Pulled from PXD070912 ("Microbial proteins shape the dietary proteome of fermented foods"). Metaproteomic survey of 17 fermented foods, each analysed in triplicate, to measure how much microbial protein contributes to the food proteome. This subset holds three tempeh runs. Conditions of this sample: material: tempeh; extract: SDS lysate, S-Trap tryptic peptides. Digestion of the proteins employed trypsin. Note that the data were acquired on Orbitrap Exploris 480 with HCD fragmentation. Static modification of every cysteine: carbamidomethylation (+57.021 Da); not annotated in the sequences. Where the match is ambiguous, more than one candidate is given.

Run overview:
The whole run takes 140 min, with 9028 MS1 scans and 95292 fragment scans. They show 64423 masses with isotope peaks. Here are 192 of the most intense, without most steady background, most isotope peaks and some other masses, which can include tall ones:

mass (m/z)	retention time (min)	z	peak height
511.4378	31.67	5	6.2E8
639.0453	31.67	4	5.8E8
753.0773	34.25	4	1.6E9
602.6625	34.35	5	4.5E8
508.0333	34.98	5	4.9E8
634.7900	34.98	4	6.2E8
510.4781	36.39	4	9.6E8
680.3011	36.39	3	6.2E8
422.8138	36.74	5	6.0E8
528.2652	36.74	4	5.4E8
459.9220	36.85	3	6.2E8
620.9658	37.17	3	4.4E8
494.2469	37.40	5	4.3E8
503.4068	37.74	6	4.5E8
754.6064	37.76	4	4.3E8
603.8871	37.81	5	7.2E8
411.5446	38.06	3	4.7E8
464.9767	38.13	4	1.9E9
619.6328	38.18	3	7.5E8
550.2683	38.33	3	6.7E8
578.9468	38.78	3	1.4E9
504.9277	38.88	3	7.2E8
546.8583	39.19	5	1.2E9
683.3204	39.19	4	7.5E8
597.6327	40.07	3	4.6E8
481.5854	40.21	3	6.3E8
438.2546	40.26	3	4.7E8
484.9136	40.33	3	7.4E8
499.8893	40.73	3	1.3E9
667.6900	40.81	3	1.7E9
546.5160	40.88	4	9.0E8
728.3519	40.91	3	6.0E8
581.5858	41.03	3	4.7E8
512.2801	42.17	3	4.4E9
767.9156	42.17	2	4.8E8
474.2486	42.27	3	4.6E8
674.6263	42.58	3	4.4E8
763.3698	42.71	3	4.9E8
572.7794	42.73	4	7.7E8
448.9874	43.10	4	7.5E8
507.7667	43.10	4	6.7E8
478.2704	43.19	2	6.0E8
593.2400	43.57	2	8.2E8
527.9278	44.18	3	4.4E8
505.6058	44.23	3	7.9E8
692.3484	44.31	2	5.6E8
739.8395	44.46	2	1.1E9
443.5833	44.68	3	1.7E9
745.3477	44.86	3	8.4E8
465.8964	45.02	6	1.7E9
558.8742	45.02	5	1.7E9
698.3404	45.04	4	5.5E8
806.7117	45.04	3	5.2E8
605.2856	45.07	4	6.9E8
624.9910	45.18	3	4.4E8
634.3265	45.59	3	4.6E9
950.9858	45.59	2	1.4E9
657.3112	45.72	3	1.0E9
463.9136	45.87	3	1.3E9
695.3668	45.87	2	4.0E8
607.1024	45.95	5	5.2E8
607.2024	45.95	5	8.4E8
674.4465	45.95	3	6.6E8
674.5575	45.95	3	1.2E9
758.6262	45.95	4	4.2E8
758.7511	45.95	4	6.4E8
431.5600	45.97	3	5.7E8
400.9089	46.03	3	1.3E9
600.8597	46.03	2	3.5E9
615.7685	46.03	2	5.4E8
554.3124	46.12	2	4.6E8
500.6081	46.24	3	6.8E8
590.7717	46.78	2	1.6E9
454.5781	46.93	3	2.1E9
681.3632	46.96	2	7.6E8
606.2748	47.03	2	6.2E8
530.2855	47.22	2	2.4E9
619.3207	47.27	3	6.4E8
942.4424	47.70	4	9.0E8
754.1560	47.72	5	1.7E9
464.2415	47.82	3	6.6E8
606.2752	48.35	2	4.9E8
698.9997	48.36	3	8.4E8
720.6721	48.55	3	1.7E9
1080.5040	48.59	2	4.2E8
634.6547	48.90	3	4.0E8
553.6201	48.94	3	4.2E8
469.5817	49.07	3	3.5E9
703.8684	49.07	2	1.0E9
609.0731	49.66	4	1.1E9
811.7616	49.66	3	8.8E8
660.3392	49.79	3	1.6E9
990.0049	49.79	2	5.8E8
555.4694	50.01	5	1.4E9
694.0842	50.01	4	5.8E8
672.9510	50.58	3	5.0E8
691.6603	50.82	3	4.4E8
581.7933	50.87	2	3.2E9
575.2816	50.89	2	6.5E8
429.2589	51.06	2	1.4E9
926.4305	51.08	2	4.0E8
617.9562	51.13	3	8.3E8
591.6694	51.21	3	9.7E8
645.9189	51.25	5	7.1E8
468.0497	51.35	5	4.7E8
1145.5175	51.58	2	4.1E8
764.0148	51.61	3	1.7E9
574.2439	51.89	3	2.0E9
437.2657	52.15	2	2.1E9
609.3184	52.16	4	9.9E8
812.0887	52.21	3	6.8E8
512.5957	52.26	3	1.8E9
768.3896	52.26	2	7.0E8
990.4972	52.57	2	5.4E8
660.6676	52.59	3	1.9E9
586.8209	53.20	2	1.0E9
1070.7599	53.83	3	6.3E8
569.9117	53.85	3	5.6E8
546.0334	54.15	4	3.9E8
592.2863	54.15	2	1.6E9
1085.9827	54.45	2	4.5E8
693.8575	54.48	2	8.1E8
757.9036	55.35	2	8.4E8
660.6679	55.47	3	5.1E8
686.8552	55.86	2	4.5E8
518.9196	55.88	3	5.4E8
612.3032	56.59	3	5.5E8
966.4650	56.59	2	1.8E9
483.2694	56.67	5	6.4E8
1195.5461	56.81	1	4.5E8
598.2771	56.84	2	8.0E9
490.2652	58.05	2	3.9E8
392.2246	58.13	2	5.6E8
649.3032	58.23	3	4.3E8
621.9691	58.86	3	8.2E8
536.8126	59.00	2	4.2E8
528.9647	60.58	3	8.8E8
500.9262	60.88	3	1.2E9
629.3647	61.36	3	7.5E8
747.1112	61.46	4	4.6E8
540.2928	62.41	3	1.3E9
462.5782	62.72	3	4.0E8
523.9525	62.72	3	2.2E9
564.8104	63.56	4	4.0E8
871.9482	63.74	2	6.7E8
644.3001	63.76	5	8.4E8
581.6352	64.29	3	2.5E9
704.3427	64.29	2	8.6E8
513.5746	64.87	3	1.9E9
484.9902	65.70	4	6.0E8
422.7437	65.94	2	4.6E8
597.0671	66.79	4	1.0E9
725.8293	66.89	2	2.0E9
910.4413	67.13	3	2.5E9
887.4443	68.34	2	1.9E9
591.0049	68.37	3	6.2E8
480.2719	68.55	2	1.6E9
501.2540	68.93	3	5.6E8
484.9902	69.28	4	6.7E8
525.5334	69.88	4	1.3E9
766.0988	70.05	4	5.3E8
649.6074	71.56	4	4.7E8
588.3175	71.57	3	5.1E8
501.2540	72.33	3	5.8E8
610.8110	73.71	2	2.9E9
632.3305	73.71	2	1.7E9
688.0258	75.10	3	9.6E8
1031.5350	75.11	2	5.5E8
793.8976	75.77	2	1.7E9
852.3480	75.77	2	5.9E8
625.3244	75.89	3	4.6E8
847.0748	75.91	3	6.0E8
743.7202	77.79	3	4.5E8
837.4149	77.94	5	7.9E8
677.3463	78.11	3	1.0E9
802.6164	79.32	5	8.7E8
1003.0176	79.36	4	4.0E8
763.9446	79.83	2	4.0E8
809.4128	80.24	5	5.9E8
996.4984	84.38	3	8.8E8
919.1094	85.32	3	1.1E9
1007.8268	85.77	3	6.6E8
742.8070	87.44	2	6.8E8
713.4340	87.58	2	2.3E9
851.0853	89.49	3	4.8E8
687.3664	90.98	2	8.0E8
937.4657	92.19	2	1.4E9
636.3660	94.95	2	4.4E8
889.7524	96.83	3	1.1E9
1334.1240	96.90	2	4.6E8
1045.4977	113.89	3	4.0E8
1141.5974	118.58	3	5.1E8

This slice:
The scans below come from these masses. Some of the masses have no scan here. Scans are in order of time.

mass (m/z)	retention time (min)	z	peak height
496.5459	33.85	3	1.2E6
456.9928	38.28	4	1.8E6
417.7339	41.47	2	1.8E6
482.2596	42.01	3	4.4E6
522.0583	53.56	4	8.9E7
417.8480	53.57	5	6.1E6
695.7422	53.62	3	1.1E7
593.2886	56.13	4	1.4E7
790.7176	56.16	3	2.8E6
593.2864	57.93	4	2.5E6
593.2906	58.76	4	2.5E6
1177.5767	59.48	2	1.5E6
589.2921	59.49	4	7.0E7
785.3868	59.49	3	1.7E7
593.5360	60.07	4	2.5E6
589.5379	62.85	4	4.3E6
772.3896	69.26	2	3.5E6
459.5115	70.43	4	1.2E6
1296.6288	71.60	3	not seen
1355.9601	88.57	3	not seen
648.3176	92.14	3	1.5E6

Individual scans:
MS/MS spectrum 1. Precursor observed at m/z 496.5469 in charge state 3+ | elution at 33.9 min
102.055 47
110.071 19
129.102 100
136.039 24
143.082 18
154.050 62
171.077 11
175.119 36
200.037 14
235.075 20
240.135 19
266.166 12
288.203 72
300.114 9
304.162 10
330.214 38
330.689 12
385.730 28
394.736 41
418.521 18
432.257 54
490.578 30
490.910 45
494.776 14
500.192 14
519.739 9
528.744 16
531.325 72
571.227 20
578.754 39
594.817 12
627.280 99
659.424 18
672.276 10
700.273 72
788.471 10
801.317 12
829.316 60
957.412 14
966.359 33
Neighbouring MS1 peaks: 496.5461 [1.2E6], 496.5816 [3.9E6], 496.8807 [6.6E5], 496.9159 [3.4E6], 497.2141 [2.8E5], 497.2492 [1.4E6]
Identified fragments:
y1 +R 175.119
y2 +I 288.203
y9++ 578.754
y10++ +P 627.280
y10+++ 418.521
b2 +SM[+15.9949] 235.075
b2-CH4SO 171.077
imm H 110.071
Leading candidate: SM[+15.9949]PPQCHCADIR - 0.65; else none of these - 0.35

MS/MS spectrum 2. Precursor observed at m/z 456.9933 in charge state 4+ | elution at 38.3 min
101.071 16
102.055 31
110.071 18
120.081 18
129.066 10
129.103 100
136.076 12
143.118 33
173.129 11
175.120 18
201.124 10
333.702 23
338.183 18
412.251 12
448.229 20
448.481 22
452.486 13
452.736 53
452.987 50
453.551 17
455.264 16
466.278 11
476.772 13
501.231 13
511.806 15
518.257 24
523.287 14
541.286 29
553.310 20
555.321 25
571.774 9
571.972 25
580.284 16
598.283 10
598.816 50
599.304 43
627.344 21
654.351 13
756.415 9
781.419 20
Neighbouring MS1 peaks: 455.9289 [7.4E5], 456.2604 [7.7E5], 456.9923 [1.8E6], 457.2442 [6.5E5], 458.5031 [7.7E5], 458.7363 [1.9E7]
Identified fragments:
y1 +R 175.120
y2 +Y 338.183
y3 +K 466.278
y4 +S 553.310
y5++ +I 333.702
y6 +D 781.419
y7++ +K 455.264
y8++ +L 511.806
y9++ +S 555.321
b4 501.231
b10++ 580.284
y11-NH3++ 654.351
b10-NH3++ 571.774
parent-H2O++++ 452.486
parent-NH3++++ 452.736
imm Q 101.071
imm E 102.055
imm Y 136.076
parent-NH3++++ isotope 452.987
Leading candidate: KENEQSSLKDISKYR - 0.99

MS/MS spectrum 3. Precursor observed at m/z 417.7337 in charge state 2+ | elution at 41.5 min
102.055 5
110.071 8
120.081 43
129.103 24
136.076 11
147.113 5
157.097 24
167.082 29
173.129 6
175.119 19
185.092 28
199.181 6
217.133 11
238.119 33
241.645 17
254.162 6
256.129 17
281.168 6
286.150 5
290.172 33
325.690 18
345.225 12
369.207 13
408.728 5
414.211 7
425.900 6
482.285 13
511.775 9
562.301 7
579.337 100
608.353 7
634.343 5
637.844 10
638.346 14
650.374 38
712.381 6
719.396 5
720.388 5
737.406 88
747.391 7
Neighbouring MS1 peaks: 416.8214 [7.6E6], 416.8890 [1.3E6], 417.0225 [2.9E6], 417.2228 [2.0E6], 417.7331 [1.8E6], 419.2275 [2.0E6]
Identified fragments:
y1 +R 175.119
y3 +GL 345.225
y4 +H 482.285
y4++ 241.645
y5 +P 579.337
y5++ 290.172
y6 +A 650.374
y6++ 325.690
y7 +S 737.406
y7++ 369.207
b2 +PS 185.092
b3 +A 256.129
y7-H2O 719.396
b2-H2O 167.082
b3-H2O 238.119
a2 157.097
parent-H2O++ 408.728
imm H 110.071
Leading candidate: PSAPHGLR - 0.99

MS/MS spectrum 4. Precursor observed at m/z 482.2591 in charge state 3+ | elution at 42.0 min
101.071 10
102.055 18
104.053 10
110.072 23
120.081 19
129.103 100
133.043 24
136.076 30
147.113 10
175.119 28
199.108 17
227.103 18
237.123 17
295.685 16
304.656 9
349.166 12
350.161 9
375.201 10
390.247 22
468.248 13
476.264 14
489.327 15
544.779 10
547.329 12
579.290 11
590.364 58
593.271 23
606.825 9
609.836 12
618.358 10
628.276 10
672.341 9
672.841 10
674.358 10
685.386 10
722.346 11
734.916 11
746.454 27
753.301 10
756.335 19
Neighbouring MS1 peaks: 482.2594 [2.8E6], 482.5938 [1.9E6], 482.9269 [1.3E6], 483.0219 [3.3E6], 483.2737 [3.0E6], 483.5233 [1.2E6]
Identified fragments:
y1 +R 175.119
y3 +SK 390.247
y5 +TV 590.364
y5++ 295.685
y7 +GV 746.454
y11++ 609.836
y12++ +E 674.358
b2 +PE 227.103
b4 +LQ 468.248
b5 +C 628.276
b7 +AG 756.335
y10-NH3++ 544.779
a2 199.108
imm Q 101.071
imm E 102.055
imm C(cam) 133.043
Leading candidate: PELQCAGVTVSKR - 0.99

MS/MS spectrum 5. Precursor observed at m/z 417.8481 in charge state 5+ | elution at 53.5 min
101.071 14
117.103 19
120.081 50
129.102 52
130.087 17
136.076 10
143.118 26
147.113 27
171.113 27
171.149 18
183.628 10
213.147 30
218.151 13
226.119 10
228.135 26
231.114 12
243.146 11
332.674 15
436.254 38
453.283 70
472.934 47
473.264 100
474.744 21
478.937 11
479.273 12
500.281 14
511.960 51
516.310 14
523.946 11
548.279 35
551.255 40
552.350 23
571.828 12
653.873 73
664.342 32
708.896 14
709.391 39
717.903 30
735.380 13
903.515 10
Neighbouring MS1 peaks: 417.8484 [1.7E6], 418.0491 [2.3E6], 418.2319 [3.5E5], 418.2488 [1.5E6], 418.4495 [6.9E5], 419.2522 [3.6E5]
Identified fragments:
y1 +K 147.113
y2 +A 218.151
y8 903.515
y9++ +K 516.310
y11++ +FQ 653.873
y11+++ 436.254
y12++ +Q 717.903
y12+++ 478.937
y13+++ +V 511.960
b2 +NK 243.146
b4 +PL 453.283
b5 +V 552.350
y1-H2O 129.102
y1-NH3 130.087
y10-NH3++ 571.828
y12-H2O++ 708.896
y12-NH3++ 709.391
b2-NH3 226.119
int VQ 228.135
imm Q 101.071
imm F 120.081
y12+++ isotope 479.273
Leading candidate: NKPLVVQFQKLDKESLAK - 0.99

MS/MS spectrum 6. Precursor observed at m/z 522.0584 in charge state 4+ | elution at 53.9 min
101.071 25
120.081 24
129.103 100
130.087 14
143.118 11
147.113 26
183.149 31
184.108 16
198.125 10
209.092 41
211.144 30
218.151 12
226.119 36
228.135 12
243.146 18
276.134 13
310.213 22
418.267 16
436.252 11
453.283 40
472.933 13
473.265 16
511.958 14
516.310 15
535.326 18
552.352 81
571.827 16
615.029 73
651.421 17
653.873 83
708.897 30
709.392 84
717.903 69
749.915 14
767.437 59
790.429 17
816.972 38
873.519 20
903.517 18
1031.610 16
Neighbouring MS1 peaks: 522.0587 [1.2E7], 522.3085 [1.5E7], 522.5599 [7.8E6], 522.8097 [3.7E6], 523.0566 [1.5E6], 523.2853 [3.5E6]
The same neutral mass as scan 5, at another charge and at about the same time. Shared peaks include that scan's y1, y2, y8, y9++, y11++, y11+++, y12++ and y13+++.
Identified fragments:
y1 +K 147.113
y2 +A 218.151
y4 +SL 418.267
y7 +DKE 790.429
y8 +L 903.517
y9 +K 1031.610
y9++ 516.310
y11++ +FQ 653.873
y11+++ 436.252
y12++ +Q 717.903
y13++ +V 767.437
y13+++ 511.958
y14++ +V 816.972
y15++ +L 873.519
y16+++ +P 615.029
b2 +NK 243.146
b4 +PL 453.283
b5 +V 552.352
b6 +V 651.421
y1-H2O 129.103
y1-NH3 130.087
y10-NH3++ 571.827
y12-H2O++ 708.897
y12-NH3++ 709.392
b2-NH3 226.119
b5-NH3 535.326
int PL-CO 183.149
int PL 211.144
int VQ 228.135
int QF 276.134
int PLV 310.213
imm Q 101.071
imm F 120.081
Leading candidate: NKPLVVQFQKLDKESLAK - 0.99

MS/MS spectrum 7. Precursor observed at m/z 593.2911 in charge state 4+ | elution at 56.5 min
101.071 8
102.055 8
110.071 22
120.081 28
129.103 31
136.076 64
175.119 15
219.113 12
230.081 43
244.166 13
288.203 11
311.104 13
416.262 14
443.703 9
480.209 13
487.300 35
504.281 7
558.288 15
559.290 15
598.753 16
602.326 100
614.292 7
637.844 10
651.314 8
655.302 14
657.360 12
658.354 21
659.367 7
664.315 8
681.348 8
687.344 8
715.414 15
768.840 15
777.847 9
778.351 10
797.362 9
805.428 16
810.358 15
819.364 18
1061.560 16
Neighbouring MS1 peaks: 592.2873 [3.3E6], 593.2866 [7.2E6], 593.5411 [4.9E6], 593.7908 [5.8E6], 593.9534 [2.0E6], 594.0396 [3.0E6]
Identified fragments:
y1 +R 175.119
y2 +L 288.203
y3 +Q 416.262
y4 +A 487.300
y5 +D 602.326
y6 +I 715.414
y10 1061.560
y19+++ 687.344
b2 +YM[+15.9949] 311.104
b10++ 598.753
b14++ 777.847
b14-H2O++ 768.840
b15-H2O++ 819.364
imm Q 101.071
imm H 110.071
imm Y 136.076
b14++ isotope 778.351
Leading candidate: YM[+15.9949]PNHAMTPHISGTTIDAQLR - 0.90; else YMPNHAM[+15.9949]TPHISGTTIDAQLR - 0.10
Same sequence; the site is what is uncertain.

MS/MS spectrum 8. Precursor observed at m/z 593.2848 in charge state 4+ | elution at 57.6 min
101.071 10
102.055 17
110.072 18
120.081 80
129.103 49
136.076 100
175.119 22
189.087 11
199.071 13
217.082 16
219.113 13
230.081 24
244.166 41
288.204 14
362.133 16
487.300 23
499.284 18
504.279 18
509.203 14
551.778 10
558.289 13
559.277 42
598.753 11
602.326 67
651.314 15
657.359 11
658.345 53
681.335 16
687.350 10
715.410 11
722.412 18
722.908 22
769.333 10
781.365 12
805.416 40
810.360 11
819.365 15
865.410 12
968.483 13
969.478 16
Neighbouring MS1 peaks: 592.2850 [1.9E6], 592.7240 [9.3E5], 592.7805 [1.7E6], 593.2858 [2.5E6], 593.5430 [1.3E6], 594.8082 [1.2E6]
The same precursor as scan 7. A modification may sit on another residue here, which would move the fragments between the two sites. Recurring here: that scan's b10++, y1, y2, y4, y5 and y6.
Identified fragments:
y1 +R 175.119
y2 +L 288.204
y4 +AQ 487.300
y5 +D 602.326
y6 +I 715.410
b10++ 598.753
b14-NH3++ 769.333
b15-H2O++ 819.365
imm Q 101.071
imm H 110.072
imm Y 136.076
Leading candidate: YMPNHAM[+15.9949]TPHISGTTIDAQLR - 0.60; else YM[+15.9949]PNHAMTPHISGTTIDAQLR - 0.30
Same sequence; the site is what is uncertain.

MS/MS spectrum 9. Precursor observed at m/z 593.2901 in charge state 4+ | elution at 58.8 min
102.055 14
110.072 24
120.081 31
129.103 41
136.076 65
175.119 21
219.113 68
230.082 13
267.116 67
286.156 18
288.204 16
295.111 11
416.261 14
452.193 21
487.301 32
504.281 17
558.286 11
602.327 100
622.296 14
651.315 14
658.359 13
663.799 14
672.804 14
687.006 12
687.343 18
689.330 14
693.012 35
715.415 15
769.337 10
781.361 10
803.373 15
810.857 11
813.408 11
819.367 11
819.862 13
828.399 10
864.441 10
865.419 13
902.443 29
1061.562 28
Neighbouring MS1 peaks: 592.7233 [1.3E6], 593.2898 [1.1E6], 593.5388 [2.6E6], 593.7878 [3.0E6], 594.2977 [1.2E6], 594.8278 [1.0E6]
Same precursor as scan 7, but 2 min later. A modification may sit on another residue here, which would move the fragments between the two sites. Shared peaks include scan 7's y1, y2, y3, y4, y5, y6 and y10.
Identified fragments:
y1 +R 175.119
y2 +L 288.204
y3 +Q 416.261
y4 +A 487.301
y5 +D 602.327
y6 +I 715.415
y10 1061.562
y16++ 864.441
b2 +YM 295.111
b14-NH3++ 769.337
b15-H2O++ 819.367
b15-NH3++ 819.862
a2 267.116
imm H 110.072
imm Y 136.076
Leading candidate: YMPNHAM[+15.9949]TPHISGTTIDAQLR - 0.90

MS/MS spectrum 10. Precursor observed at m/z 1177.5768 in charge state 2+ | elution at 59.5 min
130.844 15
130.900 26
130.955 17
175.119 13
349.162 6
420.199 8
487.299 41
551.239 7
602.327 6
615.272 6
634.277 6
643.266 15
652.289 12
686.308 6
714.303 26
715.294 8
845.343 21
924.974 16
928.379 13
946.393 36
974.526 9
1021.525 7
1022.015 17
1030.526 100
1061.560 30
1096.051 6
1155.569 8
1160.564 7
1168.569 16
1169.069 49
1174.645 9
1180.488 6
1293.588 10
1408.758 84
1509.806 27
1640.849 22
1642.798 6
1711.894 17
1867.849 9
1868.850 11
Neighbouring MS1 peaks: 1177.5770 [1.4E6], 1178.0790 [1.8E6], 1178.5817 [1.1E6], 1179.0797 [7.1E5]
Compared with scan 9, the neutral mass is about 15.99 Da lighter. The peaks in common include that scan's y1, y4, y5 and y10.
Identified fragments:
y1 +R 175.119
y4 +AQL 487.299
y5 +D 602.327
y9 974.526
y10 +S 1061.560
y11 +I 1174.645
y13 +PH 1408.758
y14 +T 1509.806
y15 +M 1640.849
y16 +A 1711.894
y17++ +H 924.974
y19++ +PN 1030.526
y20++ +M 1096.051
b5 643.266
b6 +A 714.303
b7 +M 845.343
b8 +T 946.393
b11 +PHI 1293.588
b17 1867.849
y19-H2O++ 1021.525
y19-NH3++ 1022.015
b8-H2O 928.379
a5 615.272
a6 686.308
parent-H2O++ 1168.569
parent-NH3++ 1169.069
int PNH 349.162
int PNHA 420.199
int PNHAM 551.239
int PNHAMT 652.289
b17 isotope 1868.850
Leading candidate: YMPNHAMTPHISGTTIDAQLR - 0.99

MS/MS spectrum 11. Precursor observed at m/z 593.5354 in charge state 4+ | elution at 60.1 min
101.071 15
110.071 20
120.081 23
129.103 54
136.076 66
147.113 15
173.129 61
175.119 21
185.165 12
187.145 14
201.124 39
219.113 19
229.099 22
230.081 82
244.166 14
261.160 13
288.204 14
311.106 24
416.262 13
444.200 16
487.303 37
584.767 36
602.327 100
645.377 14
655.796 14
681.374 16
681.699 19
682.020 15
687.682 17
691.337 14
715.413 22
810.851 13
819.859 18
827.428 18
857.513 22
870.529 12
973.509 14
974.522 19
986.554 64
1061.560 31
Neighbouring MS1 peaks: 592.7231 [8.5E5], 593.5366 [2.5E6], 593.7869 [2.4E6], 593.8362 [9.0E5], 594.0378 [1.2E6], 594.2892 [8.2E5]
Relative to scan 7, the neutral mass is about 0.98 Da heavier. Recurring here: scan 7's b2, y1, y2, y3, y4, y5, y6 and y10. Moved by the same mass, divided by the ion's charge: that scan's y19+++ to 687.682.
Identified fragments:
y1 +R 175.119
y2 +L 288.204
y3 +Q 416.262
y4 +A 487.303
y5 +D 602.327
y6 +I 715.413
y9 +GTT 974.522
y10 +S 1061.560
y19+++ 687.682
b2 +YM[+15.9949] 311.106
b11++ 655.796
b15-H2O++ 819.859
imm Q 101.071
imm H 110.071
imm Y 136.076
Leading candidate: YM[+15.9949]PN[+0.9840]HAMTPHISGTTIDAQLR - 0.65; else YMPN[+0.9840]HAM[+15.9949]TPHISGTTIDAQLR - 0.05; else none of these - 0.30
Same sequence; the site is what is uncertain.

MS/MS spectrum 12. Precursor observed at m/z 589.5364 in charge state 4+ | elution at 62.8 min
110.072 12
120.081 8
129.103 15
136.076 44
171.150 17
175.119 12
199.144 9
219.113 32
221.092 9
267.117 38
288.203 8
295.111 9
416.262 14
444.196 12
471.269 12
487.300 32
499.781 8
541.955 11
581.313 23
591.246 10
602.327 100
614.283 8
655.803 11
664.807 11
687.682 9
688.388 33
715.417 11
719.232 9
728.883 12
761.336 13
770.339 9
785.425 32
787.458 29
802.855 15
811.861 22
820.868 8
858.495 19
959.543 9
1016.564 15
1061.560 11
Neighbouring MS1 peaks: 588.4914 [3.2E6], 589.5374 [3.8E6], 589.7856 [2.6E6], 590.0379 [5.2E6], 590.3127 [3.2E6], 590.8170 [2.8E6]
Relative to scan 10, the neutral mass is about 0.98 Da heavier. The peaks in common include scan 10's y1, y4, y5 and y10.
Identified fragments:
y1 +R 175.119
y2 +L 288.203
y3 +Q 416.262
y4 +A 487.300
y5 +D 602.327
y6 +I 715.417
y10 1061.560
y19+++ 687.682
b2 +YM 295.111
b10++ 591.246
b14++ 770.339
b15++ +T 820.868
b14-H2O++ 761.336
b15-H2O++ 811.861
a2 267.117
imm H 110.072
imm Y 136.076
Leading candidate: YMPN[+0.9840]HAMTPHISGTTIDAQLR - 0.85; else none of these - 0.15

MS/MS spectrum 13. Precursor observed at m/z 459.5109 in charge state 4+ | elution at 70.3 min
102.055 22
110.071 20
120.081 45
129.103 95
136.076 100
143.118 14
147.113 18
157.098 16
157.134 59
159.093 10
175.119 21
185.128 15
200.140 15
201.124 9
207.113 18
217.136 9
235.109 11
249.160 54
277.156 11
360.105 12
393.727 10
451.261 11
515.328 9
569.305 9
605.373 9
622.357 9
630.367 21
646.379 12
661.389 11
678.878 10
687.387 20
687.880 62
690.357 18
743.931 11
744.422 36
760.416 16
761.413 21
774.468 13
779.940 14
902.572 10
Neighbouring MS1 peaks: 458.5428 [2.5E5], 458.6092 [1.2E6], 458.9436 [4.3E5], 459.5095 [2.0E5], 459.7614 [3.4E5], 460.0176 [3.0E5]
Identified fragments:
y1 +K 147.113
y6 661.389
y7 +L 774.468
y8 +K 902.572
y11++ +DEL 630.367
y12++ +D 687.880
y13++ +L 744.422
y14++ +A 779.940
b2 +LY 277.156
y1-H2O 129.103
y12-H2O++ 678.878
a2 249.160
int DDE 360.105
imm E 102.055
imm Y 136.076
Leading candidate: LYALDDELKLGN[+0.9840]KLTK - 0.90

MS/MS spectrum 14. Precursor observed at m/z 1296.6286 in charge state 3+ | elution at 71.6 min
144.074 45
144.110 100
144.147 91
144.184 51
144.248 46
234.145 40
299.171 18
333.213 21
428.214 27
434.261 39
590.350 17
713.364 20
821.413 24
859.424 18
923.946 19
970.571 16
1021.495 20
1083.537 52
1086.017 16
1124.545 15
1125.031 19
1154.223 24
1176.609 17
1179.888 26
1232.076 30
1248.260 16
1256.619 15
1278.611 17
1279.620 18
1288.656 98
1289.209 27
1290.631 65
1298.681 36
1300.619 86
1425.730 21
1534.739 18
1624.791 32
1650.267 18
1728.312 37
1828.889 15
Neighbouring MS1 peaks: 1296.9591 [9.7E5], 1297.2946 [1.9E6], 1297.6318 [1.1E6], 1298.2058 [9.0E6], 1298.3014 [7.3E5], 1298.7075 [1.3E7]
Identified fragments: none
Leading candidate: not identified

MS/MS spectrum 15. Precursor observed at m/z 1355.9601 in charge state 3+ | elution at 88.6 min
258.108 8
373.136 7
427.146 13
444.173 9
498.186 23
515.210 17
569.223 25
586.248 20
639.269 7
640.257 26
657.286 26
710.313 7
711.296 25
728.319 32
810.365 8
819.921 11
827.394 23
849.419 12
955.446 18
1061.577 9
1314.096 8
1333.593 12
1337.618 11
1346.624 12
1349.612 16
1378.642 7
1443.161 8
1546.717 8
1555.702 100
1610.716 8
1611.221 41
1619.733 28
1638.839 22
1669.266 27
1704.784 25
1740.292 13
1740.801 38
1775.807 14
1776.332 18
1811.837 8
Identified fragments:
y8 849.419
y10 +LV 1061.577
y15 1638.839
y15++ 819.921
y28++ 1555.702
y29++ +Q 1619.733
y30++ +V 1669.266
y31++ +A 1704.784
y32++ +A 1740.292
y33++ +A 1775.807
b2 +QE 258.108
b3 +D 373.136
b4 +A 444.173
b5 +A 515.210
b6 +A 586.248
b7 +A 657.286
b8 +A 728.319
b9 +V 827.394
b10 +Q 955.446
y28-H2O++ 1546.717
y29-H2O++ 1610.716
y29-NH3++ 1611.221
b4-NH3 427.146
b5-NH3 498.186
b6-NH3 569.223
b7-H2O 639.269
b7-NH3 640.257
b8-H2O 710.313
b8-NH3 711.296
b9-NH3 810.365
parent-H2O+++ 1349.612
y32++ isotope 1740.801
Leading candidate: QEDAAAAAVQPEEEEEVDETGVEPHDIDLVMTQAGVSR as its M+1 isotope - 0.90

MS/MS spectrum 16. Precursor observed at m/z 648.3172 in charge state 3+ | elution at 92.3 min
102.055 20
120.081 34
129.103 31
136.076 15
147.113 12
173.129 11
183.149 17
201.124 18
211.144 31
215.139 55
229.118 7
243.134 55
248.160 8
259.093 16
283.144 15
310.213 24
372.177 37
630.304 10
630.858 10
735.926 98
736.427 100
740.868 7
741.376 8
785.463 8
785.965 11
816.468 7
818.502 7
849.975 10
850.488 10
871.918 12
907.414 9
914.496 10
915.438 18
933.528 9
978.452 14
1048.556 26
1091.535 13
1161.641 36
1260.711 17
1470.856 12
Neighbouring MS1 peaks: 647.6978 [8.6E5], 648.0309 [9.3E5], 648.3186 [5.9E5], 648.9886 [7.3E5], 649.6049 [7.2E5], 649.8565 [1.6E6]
Identified fragments:
y1 +K 147.113
y8 907.414
y9 +A 978.452
y10 +L 1091.535
y13++ +FEI 740.868
y15++ +DF 871.918
y16++ +S 915.438
b2 +LS 201.124
y1-H2O 129.103
a2 173.129
imm E 102.055
imm F 120.081
y13++ isotope 741.376
Leading candidate: LSDFFEILATSEDRDGK - 0.90

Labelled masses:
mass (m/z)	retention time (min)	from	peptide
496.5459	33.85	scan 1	SM[+15.9949]PPQCHCADIR (uncertain)
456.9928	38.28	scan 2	KENEQSSLKDISKYR
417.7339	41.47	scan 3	PSAPHGLR
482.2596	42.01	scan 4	PELQCAGVTVSKR
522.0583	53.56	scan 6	NKPLVVQFQKLDKESLAK
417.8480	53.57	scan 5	NKPLVVQFQKLDKESLAK
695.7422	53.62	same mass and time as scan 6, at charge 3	NKPLVVQFQKLDKESLAK
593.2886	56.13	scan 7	YM[+15.9949]PNHAMTPHISGTTIDAQLR (site uncertain)
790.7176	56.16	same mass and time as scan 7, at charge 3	YM[+15.9949]PNHAMTPHISGTTIDAQLR (site uncertain)
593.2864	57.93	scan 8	YMPNHAM[+15.9949]TPHISGTTIDAQLR (site uncertain)
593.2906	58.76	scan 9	YMPNHAM[+15.9949]TPHISGTTIDAQLR
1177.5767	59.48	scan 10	YMPNHAMTPHISGTTIDAQLR
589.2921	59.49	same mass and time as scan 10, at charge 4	YMPNHAMTPHISGTTIDAQLR
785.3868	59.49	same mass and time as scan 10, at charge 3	YMPNHAMTPHISGTTIDAQLR
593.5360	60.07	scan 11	YM[+15.9949]PN[+0.9840]HAMTPHISGTTIDAQLR (uncertain)
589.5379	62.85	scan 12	YMPN[+0.9840]HAMTPHISGTTIDAQLR
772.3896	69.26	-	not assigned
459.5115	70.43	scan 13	LYALDDELKLGN[+0.9840]KLTK
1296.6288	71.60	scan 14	not assigned
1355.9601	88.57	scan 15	QEDAAAAAVQPEEEEEVDETGVEPHDIDLVMTQAGVSR as its M+1 isotope
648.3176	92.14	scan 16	LSDFFEILATSEDRDGK